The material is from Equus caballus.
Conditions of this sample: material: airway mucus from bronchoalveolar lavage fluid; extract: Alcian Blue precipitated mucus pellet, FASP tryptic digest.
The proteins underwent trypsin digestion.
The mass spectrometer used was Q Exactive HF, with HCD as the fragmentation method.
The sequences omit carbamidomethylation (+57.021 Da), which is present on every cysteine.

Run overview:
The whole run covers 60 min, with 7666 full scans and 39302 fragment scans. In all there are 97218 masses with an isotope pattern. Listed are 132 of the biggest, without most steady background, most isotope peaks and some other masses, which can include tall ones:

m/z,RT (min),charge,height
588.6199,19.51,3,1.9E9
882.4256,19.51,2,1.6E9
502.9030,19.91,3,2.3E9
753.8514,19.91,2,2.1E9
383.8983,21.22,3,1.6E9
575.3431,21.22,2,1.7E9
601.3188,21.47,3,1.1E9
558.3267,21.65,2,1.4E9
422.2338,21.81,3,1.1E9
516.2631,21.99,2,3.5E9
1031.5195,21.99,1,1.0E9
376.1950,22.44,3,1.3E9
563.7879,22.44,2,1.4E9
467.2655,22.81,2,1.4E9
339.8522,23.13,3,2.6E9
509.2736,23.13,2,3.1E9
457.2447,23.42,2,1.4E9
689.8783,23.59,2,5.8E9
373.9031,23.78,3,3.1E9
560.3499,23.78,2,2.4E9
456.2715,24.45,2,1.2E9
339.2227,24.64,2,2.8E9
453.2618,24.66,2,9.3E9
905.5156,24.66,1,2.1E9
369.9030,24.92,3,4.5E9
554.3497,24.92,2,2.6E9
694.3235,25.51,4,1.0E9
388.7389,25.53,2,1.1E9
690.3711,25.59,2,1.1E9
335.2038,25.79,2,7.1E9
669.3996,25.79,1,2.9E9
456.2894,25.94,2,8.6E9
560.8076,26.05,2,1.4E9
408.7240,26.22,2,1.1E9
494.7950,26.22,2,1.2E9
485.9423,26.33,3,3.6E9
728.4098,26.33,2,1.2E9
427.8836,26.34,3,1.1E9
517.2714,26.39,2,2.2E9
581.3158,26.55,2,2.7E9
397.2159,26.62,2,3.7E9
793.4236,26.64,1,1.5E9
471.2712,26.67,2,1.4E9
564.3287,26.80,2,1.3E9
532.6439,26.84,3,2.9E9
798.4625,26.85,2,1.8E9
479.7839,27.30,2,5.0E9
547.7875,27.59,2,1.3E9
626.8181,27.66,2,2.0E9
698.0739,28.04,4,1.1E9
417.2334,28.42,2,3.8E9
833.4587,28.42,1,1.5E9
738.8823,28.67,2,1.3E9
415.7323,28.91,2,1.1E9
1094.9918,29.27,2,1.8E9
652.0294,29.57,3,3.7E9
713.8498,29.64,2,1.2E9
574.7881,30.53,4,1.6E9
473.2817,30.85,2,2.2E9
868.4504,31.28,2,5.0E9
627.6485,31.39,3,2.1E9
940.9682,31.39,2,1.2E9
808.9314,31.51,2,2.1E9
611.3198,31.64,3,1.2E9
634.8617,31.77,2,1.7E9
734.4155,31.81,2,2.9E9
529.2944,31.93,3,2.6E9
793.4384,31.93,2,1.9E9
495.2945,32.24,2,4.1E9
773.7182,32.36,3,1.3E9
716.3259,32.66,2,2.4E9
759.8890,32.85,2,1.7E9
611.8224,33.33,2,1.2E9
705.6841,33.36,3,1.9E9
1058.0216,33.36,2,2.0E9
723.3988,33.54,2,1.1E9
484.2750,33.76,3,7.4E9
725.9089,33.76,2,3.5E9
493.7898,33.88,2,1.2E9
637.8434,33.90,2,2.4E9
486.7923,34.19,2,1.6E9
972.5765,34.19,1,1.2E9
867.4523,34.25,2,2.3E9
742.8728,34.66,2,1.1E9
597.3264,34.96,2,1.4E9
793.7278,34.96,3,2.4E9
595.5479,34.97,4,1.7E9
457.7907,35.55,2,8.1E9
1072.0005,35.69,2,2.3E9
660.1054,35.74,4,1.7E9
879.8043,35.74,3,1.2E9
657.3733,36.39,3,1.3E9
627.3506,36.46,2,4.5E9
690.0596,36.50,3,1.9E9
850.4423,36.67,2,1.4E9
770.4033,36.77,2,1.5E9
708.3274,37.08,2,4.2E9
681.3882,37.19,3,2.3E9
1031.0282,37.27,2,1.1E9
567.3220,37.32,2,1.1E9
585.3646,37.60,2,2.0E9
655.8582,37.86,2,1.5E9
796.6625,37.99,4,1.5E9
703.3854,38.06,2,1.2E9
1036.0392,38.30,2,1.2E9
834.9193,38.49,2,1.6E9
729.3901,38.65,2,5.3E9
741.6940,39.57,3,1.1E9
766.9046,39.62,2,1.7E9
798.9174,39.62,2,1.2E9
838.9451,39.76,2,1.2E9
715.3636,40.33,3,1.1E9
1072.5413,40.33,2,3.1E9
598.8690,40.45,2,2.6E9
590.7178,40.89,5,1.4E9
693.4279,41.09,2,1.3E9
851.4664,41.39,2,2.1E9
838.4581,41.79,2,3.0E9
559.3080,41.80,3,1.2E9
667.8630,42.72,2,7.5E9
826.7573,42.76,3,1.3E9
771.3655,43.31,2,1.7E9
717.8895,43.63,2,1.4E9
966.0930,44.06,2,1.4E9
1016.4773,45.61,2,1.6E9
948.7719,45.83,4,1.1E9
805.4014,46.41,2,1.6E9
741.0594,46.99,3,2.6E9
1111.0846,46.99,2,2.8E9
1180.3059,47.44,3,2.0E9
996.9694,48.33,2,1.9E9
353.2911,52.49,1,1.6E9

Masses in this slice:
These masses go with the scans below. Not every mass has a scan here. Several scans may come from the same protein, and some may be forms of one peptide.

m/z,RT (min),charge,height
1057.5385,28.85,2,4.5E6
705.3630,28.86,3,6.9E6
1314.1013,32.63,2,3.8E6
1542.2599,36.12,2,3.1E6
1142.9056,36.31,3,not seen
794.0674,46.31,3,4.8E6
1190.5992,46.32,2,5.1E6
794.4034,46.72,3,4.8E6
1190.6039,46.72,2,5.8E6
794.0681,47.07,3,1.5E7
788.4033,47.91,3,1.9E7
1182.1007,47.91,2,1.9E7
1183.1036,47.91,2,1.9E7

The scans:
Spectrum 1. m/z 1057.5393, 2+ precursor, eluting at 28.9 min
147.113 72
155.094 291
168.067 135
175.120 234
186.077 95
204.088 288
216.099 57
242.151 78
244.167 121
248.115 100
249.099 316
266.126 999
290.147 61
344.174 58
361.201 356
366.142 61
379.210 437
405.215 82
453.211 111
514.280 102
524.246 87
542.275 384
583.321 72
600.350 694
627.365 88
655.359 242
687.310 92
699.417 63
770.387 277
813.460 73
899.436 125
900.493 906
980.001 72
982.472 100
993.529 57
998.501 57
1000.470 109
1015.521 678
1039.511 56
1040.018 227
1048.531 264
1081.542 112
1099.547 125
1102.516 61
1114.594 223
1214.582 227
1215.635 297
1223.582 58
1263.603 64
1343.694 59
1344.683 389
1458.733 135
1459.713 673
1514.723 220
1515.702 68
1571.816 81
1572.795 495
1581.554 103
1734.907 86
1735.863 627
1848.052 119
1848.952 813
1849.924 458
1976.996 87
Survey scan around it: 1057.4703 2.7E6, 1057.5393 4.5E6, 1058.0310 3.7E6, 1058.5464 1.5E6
First choice: HQLYIDETVN[+0.9840]SNVPTNIR - 99%
From: Fibrinogen beta chain (FGB, F6PH38)
Explained peaks: 175.120 -> y1 | 600.350 -> y5 | 699.417 -> y6 | 813.460 -> y7 | 900.493 -> y8 | 1015.521 -> y9 | 1114.594 -> y10 | 1215.635 -> y11 | 1344.683 -> y12 | 1459.713 -> y13 | 1572.795 -> y14 | 1735.863 -> y15 | 1848.952 -> y16 | 1976.996 -> y17 | 266.126 -> b2 | 379.210 -> b3 | 542.275 -> b4 | 655.359 -> b5 | 770.387 -> b6 | 899.436 -> b7 | 1000.470 -> b8 | 1099.547 -> b9 | 1214.582 -> b10 | 1514.723 -> b13 | 583.321 -> y5-NH3 | 998.501 -> y9-NH3 | 980.001 -> y17-H2O 2+ | 248.115 -> b2-H2O | 249.099 -> b2-NH3 | 361.201 -> b3-H2O | 982.472 -> b8-H2O | 1081.542 -> b9-H2O | 514.280 -> a4 | 627.365 -> a5 | 1048.531 -> parent-H2O 2+ | 216.099 -> int. TN | 242.151 -> int. QL | 405.215 -> int. QLY

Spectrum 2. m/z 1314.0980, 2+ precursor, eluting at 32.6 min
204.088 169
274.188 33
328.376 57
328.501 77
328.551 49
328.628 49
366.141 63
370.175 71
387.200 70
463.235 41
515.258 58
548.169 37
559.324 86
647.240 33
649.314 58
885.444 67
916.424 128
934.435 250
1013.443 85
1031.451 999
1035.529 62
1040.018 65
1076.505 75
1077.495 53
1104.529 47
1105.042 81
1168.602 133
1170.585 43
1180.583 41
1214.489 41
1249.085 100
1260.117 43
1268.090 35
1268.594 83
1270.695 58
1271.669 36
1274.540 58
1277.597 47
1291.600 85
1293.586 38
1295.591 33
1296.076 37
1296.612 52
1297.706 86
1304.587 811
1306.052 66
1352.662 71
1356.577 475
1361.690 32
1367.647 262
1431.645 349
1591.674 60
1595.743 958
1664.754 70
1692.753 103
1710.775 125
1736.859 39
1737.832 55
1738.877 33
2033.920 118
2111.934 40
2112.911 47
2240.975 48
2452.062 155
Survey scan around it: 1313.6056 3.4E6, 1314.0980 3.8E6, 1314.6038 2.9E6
First choice: ECEEVIRN[+0.9840]GGETSEMYLIQPDR selected as M+1 - 80%
From: Fibrinogen beta chain (FGB, F6PH38), if the peptide is right
Explained peaks: 387.200 -> y3 | 515.258 -> y4 | 1035.529 -> y8 | 1352.662 -> y11 | 1595.743 -> y14 | 1710.775 -> y15 | 1040.018 -> y18 2+ | 1104.529 -> y19 2+ | 1249.085 -> y21 2+ | 548.169 -> b4 | 647.240 -> b5 | 916.424 -> b7 | 1031.451 -> b8 | 1274.540 -> b11 | 1591.674 -> b14 | 2111.934 -> b18 | 2452.062 -> b21 | 370.175 -> y3-NH3 | 1692.753 -> y15-H2O | 1013.443 -> b8-H2O | 1304.587 -> parent-H2O 2+

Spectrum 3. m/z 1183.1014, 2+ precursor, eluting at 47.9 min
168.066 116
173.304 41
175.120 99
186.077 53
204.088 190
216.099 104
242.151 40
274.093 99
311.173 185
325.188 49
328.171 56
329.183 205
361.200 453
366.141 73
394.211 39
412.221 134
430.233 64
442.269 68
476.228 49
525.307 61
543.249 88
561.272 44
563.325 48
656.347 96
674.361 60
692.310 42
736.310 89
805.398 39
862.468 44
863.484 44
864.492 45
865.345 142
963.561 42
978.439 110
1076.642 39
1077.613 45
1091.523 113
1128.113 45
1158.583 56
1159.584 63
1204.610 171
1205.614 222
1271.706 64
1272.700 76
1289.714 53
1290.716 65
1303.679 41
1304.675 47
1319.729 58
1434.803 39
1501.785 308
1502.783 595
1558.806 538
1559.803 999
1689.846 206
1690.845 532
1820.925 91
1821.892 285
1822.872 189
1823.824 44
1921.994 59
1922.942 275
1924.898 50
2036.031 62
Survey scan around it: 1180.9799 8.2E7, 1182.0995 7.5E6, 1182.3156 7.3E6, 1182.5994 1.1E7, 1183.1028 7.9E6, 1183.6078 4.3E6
First choice: ISQLTMMGPTVLLIEMEDWR selected as M+2 - 99%
From: Fibrinogen beta chain (FGB, F6PH38)
Explained peaks: 175.120 -> y1 | 361.200 -> y2 | 476.228 -> y3 | 736.310 -> y5 | 978.439 -> y7 | 1091.523 -> y8 | 1204.610 -> y9 | 1303.679 -> y10 | 1501.785 -> y12 | 1558.806 -> y13 | 1689.846 -> y14 | 329.183 -> b3 | 442.269 -> b4 | 674.361 -> b6 | 805.398 -> b7 | 1159.584 -> b11 | 311.173 -> b3-H2O | 525.307 -> b5-H2O | 656.347 -> b6-H2O | 430.233 -> int. SQLT | 1205.614 -> y9 iso1 | 1304.675 -> y10 iso1 | 1502.783 -> y12 iso1 | 1559.803 -> y13 iso1 | 1690.845 -> y14 iso1

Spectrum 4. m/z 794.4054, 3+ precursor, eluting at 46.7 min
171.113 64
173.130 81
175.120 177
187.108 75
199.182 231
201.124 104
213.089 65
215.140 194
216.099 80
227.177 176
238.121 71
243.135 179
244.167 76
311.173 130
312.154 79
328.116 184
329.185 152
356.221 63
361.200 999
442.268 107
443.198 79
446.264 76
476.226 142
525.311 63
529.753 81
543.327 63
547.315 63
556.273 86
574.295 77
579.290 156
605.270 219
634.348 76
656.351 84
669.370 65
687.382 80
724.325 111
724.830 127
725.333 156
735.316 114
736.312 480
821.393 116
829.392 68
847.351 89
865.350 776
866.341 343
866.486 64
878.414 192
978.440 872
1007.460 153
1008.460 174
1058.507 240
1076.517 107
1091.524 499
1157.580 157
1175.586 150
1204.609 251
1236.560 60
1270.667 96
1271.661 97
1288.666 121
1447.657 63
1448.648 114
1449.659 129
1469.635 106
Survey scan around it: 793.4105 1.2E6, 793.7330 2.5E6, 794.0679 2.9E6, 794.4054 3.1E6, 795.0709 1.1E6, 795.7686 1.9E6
First choice: ISQLTMM[+15.9949]GPTVLLIEMEDWR selected as M+2 - 90%; else ISQLTM[+15.9949]MGPTVLLIEMEDWR selected as M+2 - 10%
The peaks do not settle the modification site.
From: Fibrinogen beta chain (FGB, F6PH38)
Explained peaks (best match): 175.120 -> y1 | 361.200 -> y2 | 476.226 -> y3 | 605.270 -> y4 | 736.312 -> y5 | 865.350 -> y6 | 978.440 -> y7 | 1091.524 -> y8 | 1204.609 -> y9 | 201.124 -> b2 | 329.185 -> b3 | 442.268 -> b4 | 821.393 -> b7 | 878.414 -> b8 | 1076.517 -> b10 | 1175.586 -> b11 | 1288.666 -> b12 | 847.351 -> y6-H2O | 311.173 -> b3-H2O | 312.154 -> b3-NH3 | 525.311 -> b5-H2O | 656.351 -> b6-H2O | 1058.507 -> b10-H2O | 1157.580 -> b11-H2O | 1270.667 -> b12-H2O | 173.130 -> a2 | 199.182 -> int. LL-CO | 215.140 -> int. LT | 216.099 -> int. SQ | 227.177 -> int. LL | 243.135 -> int. IE | 356.221 -> int. LIE | 1271.661 -> b12-H2O iso1

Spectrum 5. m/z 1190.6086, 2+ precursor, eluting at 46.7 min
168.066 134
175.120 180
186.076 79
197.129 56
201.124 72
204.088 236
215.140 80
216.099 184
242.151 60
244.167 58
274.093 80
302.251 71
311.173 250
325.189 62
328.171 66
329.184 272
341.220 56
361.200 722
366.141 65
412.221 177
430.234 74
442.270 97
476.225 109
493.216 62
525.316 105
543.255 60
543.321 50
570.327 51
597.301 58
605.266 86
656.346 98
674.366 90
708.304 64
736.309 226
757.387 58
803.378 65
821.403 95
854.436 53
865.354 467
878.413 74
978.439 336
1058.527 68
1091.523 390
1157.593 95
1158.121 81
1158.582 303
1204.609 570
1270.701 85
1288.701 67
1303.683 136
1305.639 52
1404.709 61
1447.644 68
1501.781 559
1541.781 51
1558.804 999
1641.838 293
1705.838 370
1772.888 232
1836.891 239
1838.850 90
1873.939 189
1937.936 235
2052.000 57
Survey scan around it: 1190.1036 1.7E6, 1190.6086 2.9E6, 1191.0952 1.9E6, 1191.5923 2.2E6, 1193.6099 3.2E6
First choice: ISQLTMM[+15.9949]GPTVLLIEMEDWR selected as M+1 - 99%
From: Fibrinogen beta chain (FGB, F6PH38)
Explained peaks: 175.120 -> y1 | 361.200 -> y2 | 476.225 -> y3 | 605.266 -> y4 | 736.309 -> y5 | 865.354 -> y6 | 978.439 -> y7 | 1091.523 -> y8 | 1204.609 -> y9 | 1303.683 -> y10 | 1404.709 -> y11 | 1501.781 -> y12 | 1558.804 -> y13 | 1705.838 -> y14 | 1836.891 -> y15 | 1937.936 -> y16 | 201.124 -> b2 | 329.184 -> b3 | 442.270 -> b4 | 543.321 -> b5 | 674.366 -> b6 | 821.403 -> b7 | 878.413 -> b8 | 1541.781 -> y13-NH3 | 1641.838 -> y14-CH4SO | 1772.888 -> y15-CH4SO | 1873.939 -> y16-CH4SO | 311.173 -> b3-H2O | 525.316 -> b5-H2O | 656.346 -> b6-H2O | 803.378 -> b7-H2O | 1058.527 -> b10-H2O | 1157.593 -> b11-H2O | 1158.582 -> b11-NH3 | 197.129 -> int. LT-H2O | 215.140 -> int. LT | 216.099 -> int. SQ | 242.151 -> int. QL | 430.234 -> int. SQLT | 493.216 -> int. LTMM[+15.9949]

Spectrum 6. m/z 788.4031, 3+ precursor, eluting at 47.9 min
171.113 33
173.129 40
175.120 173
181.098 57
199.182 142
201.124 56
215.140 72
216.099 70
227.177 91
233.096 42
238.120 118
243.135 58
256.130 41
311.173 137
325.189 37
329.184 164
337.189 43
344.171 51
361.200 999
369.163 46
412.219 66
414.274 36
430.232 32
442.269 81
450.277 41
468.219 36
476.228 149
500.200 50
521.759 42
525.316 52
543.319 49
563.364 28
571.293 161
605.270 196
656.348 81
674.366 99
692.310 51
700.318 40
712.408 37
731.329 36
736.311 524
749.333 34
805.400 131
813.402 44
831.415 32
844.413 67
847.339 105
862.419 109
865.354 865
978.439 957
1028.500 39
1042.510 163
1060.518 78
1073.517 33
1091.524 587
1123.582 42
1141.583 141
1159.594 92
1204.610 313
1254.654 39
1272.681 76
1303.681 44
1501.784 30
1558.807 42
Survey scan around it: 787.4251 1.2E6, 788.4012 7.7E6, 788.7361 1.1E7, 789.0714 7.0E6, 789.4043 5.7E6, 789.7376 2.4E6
First choice: ISQLTMMGPTVLLIEMEDWR - 99%
From: Fibrinogen beta chain (FGB, F6PH38)
Explained peaks: 175.120 -> y1 | 361.200 -> y2 | 476.228 -> y3 | 605.270 -> y4 | 736.311 -> y5 | 865.354 -> y6 | 978.439 -> y7 | 1091.524 -> y8 | 1204.610 -> y9 | 1303.681 -> y10 | 1501.784 -> y12 | 1558.807 -> y13 | 201.124 -> b2 | 329.184 -> b3 | 442.269 -> b4 | 543.319 -> b5 | 674.366 -> b6 | 805.400 -> b7 | 862.419 -> b8 | 1060.518 -> b10 | 1159.594 -> b11 | 1272.681 -> b12 | 344.171 -> y2-NH3 | 847.339 -> y6-H2O | 1073.517 -> y8-H2O | 311.173 -> b3-H2O | 656.348 -> b6-H2O | 844.413 -> b8-H2O | 1042.510 -> b10-H2O | 1141.583 -> b11-H2O | 1254.654 -> b12-H2O | 173.129 -> a2 | 414.274 -> a4 | 199.182 -> int. LL-CO | 215.140 -> int. LT | 216.099 -> int. SQ | 227.177 -> int. LL | 233.096 -> int. TM | 238.120 -> int. GPT-H2O | 243.135 -> int. IE | 256.130 -> int. GPT | 430.232 -> int. SQLT

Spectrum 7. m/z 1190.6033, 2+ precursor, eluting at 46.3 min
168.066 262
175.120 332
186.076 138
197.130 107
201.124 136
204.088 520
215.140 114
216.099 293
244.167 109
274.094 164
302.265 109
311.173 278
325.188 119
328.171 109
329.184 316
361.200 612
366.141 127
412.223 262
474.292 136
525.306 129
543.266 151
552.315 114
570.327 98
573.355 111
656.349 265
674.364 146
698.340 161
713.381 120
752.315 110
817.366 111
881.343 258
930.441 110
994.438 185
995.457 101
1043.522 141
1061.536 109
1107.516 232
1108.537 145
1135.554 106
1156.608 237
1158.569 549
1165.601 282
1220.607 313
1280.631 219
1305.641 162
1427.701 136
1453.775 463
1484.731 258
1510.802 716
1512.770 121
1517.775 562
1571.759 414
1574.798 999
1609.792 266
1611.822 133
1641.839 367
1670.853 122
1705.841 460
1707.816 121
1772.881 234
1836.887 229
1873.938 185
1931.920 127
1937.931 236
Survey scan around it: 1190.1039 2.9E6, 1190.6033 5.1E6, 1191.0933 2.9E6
First choice: ISQLTMMGPTVLLIEM[+15.9949]EDWR selected as M+1 - 99%
From: Fibrinogen beta chain (FGB, F6PH38)
Explained peaks: 175.120 -> y1 | 361.200 -> y2 | 752.315 -> y5 | 881.343 -> y6 | 994.438 -> y7 | 1107.516 -> y8 | 1220.607 -> y9 | 1517.775 -> y12 | 1574.798 -> y13 | 1705.841 -> y14 | 1836.887 -> y15 | 1937.931 -> y16 | 201.124 -> b2 | 329.184 -> b3 | 674.364 -> b6 | 930.441 -> y7-CH4SO | 1043.522 -> y8-CH4SO | 1156.608 -> y9-CH4SO | 1453.775 -> y12-CH4SO | 1510.802 -> y13-CH4SO | 1641.839 -> y14-CH4SO | 1772.881 -> y15-CH4SO | 1873.938 -> y16-CH4SO | 311.173 -> b3-H2O | 525.306 -> b5-H2O | 656.349 -> b6-H2O

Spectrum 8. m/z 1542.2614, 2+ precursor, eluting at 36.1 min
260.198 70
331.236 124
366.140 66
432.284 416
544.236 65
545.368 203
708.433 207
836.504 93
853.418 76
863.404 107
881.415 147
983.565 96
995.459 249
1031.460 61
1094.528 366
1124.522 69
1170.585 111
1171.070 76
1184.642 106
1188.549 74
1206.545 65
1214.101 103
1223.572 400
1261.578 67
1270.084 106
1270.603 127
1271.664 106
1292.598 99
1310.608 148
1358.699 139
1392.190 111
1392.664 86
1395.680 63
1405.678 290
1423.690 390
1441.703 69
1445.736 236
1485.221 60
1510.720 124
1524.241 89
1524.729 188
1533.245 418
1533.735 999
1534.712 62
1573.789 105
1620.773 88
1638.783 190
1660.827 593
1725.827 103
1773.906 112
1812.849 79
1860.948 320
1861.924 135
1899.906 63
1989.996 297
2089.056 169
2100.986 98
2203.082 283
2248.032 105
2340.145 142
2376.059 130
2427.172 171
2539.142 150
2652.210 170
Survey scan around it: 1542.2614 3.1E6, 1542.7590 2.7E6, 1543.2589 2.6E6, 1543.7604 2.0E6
First choice: NSVNELSHNVESISQSSSSNFQYITALK - 99%
From: Fibrinogen beta chain (FGB, F6PH38)
Explained peaks: 260.198 -> y2 | 331.236 -> y3 | 432.284 -> y4 | 545.368 -> y5 | 708.433 -> y6 | 836.504 -> y7 | 983.565 -> y8 | 1184.642 -> y10 | 1271.664 -> y11 | 1358.699 -> y12 | 1445.736 -> y13 | 1573.789 -> y14 | 1660.827 -> y15 | 1773.906 -> y16 | 1860.948 -> y17 | 1989.996 -> y18 | 2089.056 -> y19 | 2203.082 -> y20 | 2340.145 -> y21 | 1170.585 -> y21 2+ | 2427.172 -> y22 | 1214.101 -> y22 2+ | 1392.190 -> y25 2+ | 1441.703 -> y26 2+ | 1485.221 -> y27 2+ | 544.236 -> b5 | 881.415 -> b8 | 995.459 -> b9 | 1094.528 -> b10 | 1223.572 -> b11 | 1310.608 -> b12 | 1423.690 -> b13 | 1510.720 -> b14 | 1638.783 -> b15 | 1725.827 -> b16 | 863.404 -> b16 2+ | 1812.849 -> b17 | 1899.906 -> b18 | 2100.986 -> b20 | 2248.032 -> b21 | 1124.522 -> b21 2+ | 2376.059 -> b22 | 1188.549 -> b22 2+ | 2539.142 -> b23 | 1270.084 -> b23 2+ | 2652.210 -> b24 | 1206.545 -> b11-NH3 | 1292.598 -> b12-H2O | 1405.678 -> b13-H2O | 1620.773 -> b15-H2O | 1261.578 -> b23-NH3 2+ | 853.418 -> a8 | 1533.245 -> parent-H2O 2+ | 1533.735 -> parent-NH3 2+

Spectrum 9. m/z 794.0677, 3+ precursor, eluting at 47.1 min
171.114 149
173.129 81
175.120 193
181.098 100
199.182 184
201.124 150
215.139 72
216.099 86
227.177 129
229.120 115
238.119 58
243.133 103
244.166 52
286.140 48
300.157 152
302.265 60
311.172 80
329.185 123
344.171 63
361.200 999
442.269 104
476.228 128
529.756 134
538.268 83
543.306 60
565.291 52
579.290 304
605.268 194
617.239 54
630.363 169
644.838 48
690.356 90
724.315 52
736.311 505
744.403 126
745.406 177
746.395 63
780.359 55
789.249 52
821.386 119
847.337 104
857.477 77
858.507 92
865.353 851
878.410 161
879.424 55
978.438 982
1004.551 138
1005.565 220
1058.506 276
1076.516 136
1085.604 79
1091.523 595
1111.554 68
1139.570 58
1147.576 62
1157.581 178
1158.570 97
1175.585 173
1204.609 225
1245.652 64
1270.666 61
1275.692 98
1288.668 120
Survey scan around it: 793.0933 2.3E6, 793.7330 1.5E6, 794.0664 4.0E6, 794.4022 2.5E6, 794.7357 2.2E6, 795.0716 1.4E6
First choice: ISQLTM[+15.9949]MGPTVLLIEMEDWR selected as M+1 - 80%; else ISQLTMM[+15.9949]GPTVLLIEMEDWR selected as M+1 - 15%
The peaks do not settle the modification site.
From: Fibrinogen beta chain (FGB, F6PH38)
Explained peaks (best match): 175.120 -> y1 | 361.200 -> y2 | 476.228 -> y3 | 605.268 -> y4 | 736.311 -> y5 | 865.353 -> y6 | 978.438 -> y7 | 1091.523 -> y8 | 1204.609 -> y9 | 201.124 -> b2 | 329.185 -> b3 | 442.269 -> b4 | 690.356 -> b6 | 821.386 -> b7 | 878.410 -> b8 | 1076.516 -> b10 | 1175.585 -> b11 | 1288.668 -> b12 | 344.171 -> y2-NH3 | 847.337 -> y6-H2O | 311.172 -> b3-H2O | 1058.506 -> b10-H2O | 1157.581 -> b11-H2O | 1158.570 -> b11-NH3 | 1270.666 -> b12-H2O | 173.129 -> a2 | 199.182 -> int. LL-CO | 215.139 -> int. LT | 216.099 -> int. SQ | 227.177 -> int. LL | 243.133 -> int. IE

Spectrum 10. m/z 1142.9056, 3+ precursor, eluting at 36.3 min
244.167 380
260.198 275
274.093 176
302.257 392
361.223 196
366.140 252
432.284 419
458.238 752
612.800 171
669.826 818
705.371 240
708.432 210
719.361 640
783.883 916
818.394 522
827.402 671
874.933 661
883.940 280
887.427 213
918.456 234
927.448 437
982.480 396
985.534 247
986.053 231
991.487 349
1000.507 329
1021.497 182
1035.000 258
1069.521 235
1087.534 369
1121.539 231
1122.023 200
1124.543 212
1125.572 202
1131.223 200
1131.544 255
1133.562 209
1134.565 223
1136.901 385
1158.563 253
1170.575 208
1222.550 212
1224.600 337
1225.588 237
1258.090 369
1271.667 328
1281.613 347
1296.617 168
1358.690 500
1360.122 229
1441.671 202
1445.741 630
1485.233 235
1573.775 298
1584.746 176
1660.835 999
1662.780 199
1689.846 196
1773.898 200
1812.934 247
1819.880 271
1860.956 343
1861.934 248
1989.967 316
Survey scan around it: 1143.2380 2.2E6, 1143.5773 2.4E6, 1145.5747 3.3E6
Against scan 8, the neutral mass is about 343.19 Da heavier. Shared peaks include that scan's y13, y14, y15, y16, y17, y18, y21 2+ and y27 2+. Shifted by that mass, divided by the ion's charge: that scan's b5 to 887.427 (b8 here), b8 to 1224.600 (b11 here), b16 2+ to 1035.000 (b19 2+ here), b22 2+ to 1360.122 (b25 2+ here), b23 2+ to 1441.671 (b26 2+ here).
First choice: SVRN[+0.9840]SVNELSHNVESISQSSSSNFQYITALK - 90%
From: Fibrinogen beta chain (FGB, F6PH38)
Explained peaks: 260.198 -> y2 | 432.284 -> y4 | 708.432 -> y6 | 1271.667 -> y11 | 1358.690 -> y12 | 1445.741 -> y13 | 1573.775 -> y14 | 1660.835 -> y15 | 1773.898 -> y16 | 1860.956 -> y17 | 1989.967 -> y18 | 1170.575 -> y21 2+ | 1485.233 -> y27 2+ | 458.238 -> b4 | 887.427 -> b8 | 1000.507 -> b9 | 1087.534 -> b10 | 1224.600 -> b11 | 612.800 -> b11 2+ | 669.826 -> b12 2+ | 719.361 -> b13 2+ | 783.883 -> b14 2+ | 827.402 -> b15 2+ | 883.940 -> b16 2+ | 927.448 -> b17 2+ | 991.487 -> b18 2+ | 1035.000 -> b19 2+ | 1122.023 -> b21 2+ | 1222.550 -> b23 2+ | 1360.122 -> b25 2+ | 1441.671 -> b26 2+ | 982.480 -> b9-H2O | 1069.521 -> b10-H2O | 818.394 -> b15-H2O 2+ | 874.933 -> b16-H2O 2+ | 918.456 -> b17-H2O 2+ | 1136.901 -> parent-H2O 3+

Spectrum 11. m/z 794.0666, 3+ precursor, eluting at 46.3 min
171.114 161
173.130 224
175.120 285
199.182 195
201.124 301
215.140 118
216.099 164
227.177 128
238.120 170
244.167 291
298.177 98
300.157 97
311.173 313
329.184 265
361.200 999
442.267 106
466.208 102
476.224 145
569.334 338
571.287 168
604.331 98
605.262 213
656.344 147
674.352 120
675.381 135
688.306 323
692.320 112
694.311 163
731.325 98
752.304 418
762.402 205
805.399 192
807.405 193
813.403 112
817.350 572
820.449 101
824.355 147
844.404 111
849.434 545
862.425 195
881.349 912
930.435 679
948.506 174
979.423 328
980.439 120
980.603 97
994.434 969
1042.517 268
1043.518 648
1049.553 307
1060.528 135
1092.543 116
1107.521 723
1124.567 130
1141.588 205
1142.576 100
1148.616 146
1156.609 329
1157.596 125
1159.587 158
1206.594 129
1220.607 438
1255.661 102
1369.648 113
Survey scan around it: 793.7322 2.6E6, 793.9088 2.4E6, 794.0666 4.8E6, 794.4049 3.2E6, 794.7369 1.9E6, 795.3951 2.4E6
First choice: ISQLTMMGPTVLLIEM[+15.9949]EDWR selected as M+1 - 99%
From: Fibrinogen beta chain (FGB, F6PH38)
Explained peaks: 175.120 -> y1 | 361.200 -> y2 | 476.224 -> y3 | 605.262 -> y4 | 752.304 -> y5 | 881.349 -> y6 | 994.434 -> y7 | 1107.521 -> y8 | 1220.607 -> y9 | 201.124 -> b2 | 329.184 -> b3 | 442.267 -> b4 | 674.352 -> b6 | 805.399 -> b7 | 862.425 -> b8 | 1060.528 -> b10 | 1159.587 -> b11 | 688.306 -> y5-CH4SO | 817.350 -> y6-CH4SO | 930.435 -> y7-CH4SO | 1043.518 -> y8-CH4SO | 1156.609 -> y9-CH4SO | 311.173 -> b3-H2O | 656.344 -> b6-H2O | 844.404 -> b8-H2O | 1042.517 -> b10-H2O | 1141.588 -> b11-H2O | 1142.576 -> b11-NH3 | 1255.661 -> b12-NH3 | 173.130 -> a2 | 199.182 -> int. LL-CO | 215.140 -> int. LT | 216.099 -> int. SQ | 227.177 -> int. LL | 298.177 -> int. PTV

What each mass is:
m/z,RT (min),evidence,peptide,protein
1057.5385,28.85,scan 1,HQLYIDETVN[+0.9840]SNVPTNIR,FGB
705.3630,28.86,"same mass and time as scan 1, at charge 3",HQLYIDETVN[+0.9840]SNVPTNIR,FGB
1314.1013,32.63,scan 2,ECEEVIRN[+0.9840]GGETSEMYLIQPDR selected as M+1 (uncertain),"FGB, if the peptide is right"
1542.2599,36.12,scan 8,NSVNELSHNVESISQSSSSNFQYITALK,FGB
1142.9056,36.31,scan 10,SVRN[+0.9840]SVNELSHNVESISQSSSSNFQYITALK,FGB
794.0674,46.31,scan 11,ISQLTMMGPTVLLIEM[+15.9949]EDWR selected as M+1,FGB
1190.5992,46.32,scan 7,ISQLTMMGPTVLLIEM[+15.9949]EDWR selected as M+1,FGB
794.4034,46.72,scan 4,ISQLTMM[+15.9949]GPTVLLIEMEDWR selected as M+2 (site uncertain),FGB
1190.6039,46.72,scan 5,ISQLTMM[+15.9949]GPTVLLIEMEDWR selected as M+1,FGB
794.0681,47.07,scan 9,ISQLTM[+15.9949]MGPTVLLIEMEDWR selected as M+1 (site uncertain),FGB
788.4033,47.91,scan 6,ISQLTMMGPTVLLIEMEDWR,FGB
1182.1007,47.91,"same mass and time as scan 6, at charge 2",ISQLTMMGPTVLLIEMEDWR,FGB
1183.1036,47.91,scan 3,ISQLTMMGPTVLLIEMEDWR selected as M+2,FGB

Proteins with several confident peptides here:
- Scans 1, 3, 4, 5, 6, 7, 8, 9, 10 and 11: 4 peptides of Fibrinogen beta chain (FGB, F6PH38). These scans cover residues 126-156, 183-200 and 333-352 of its 495 residues. Scan 2 may belong here too.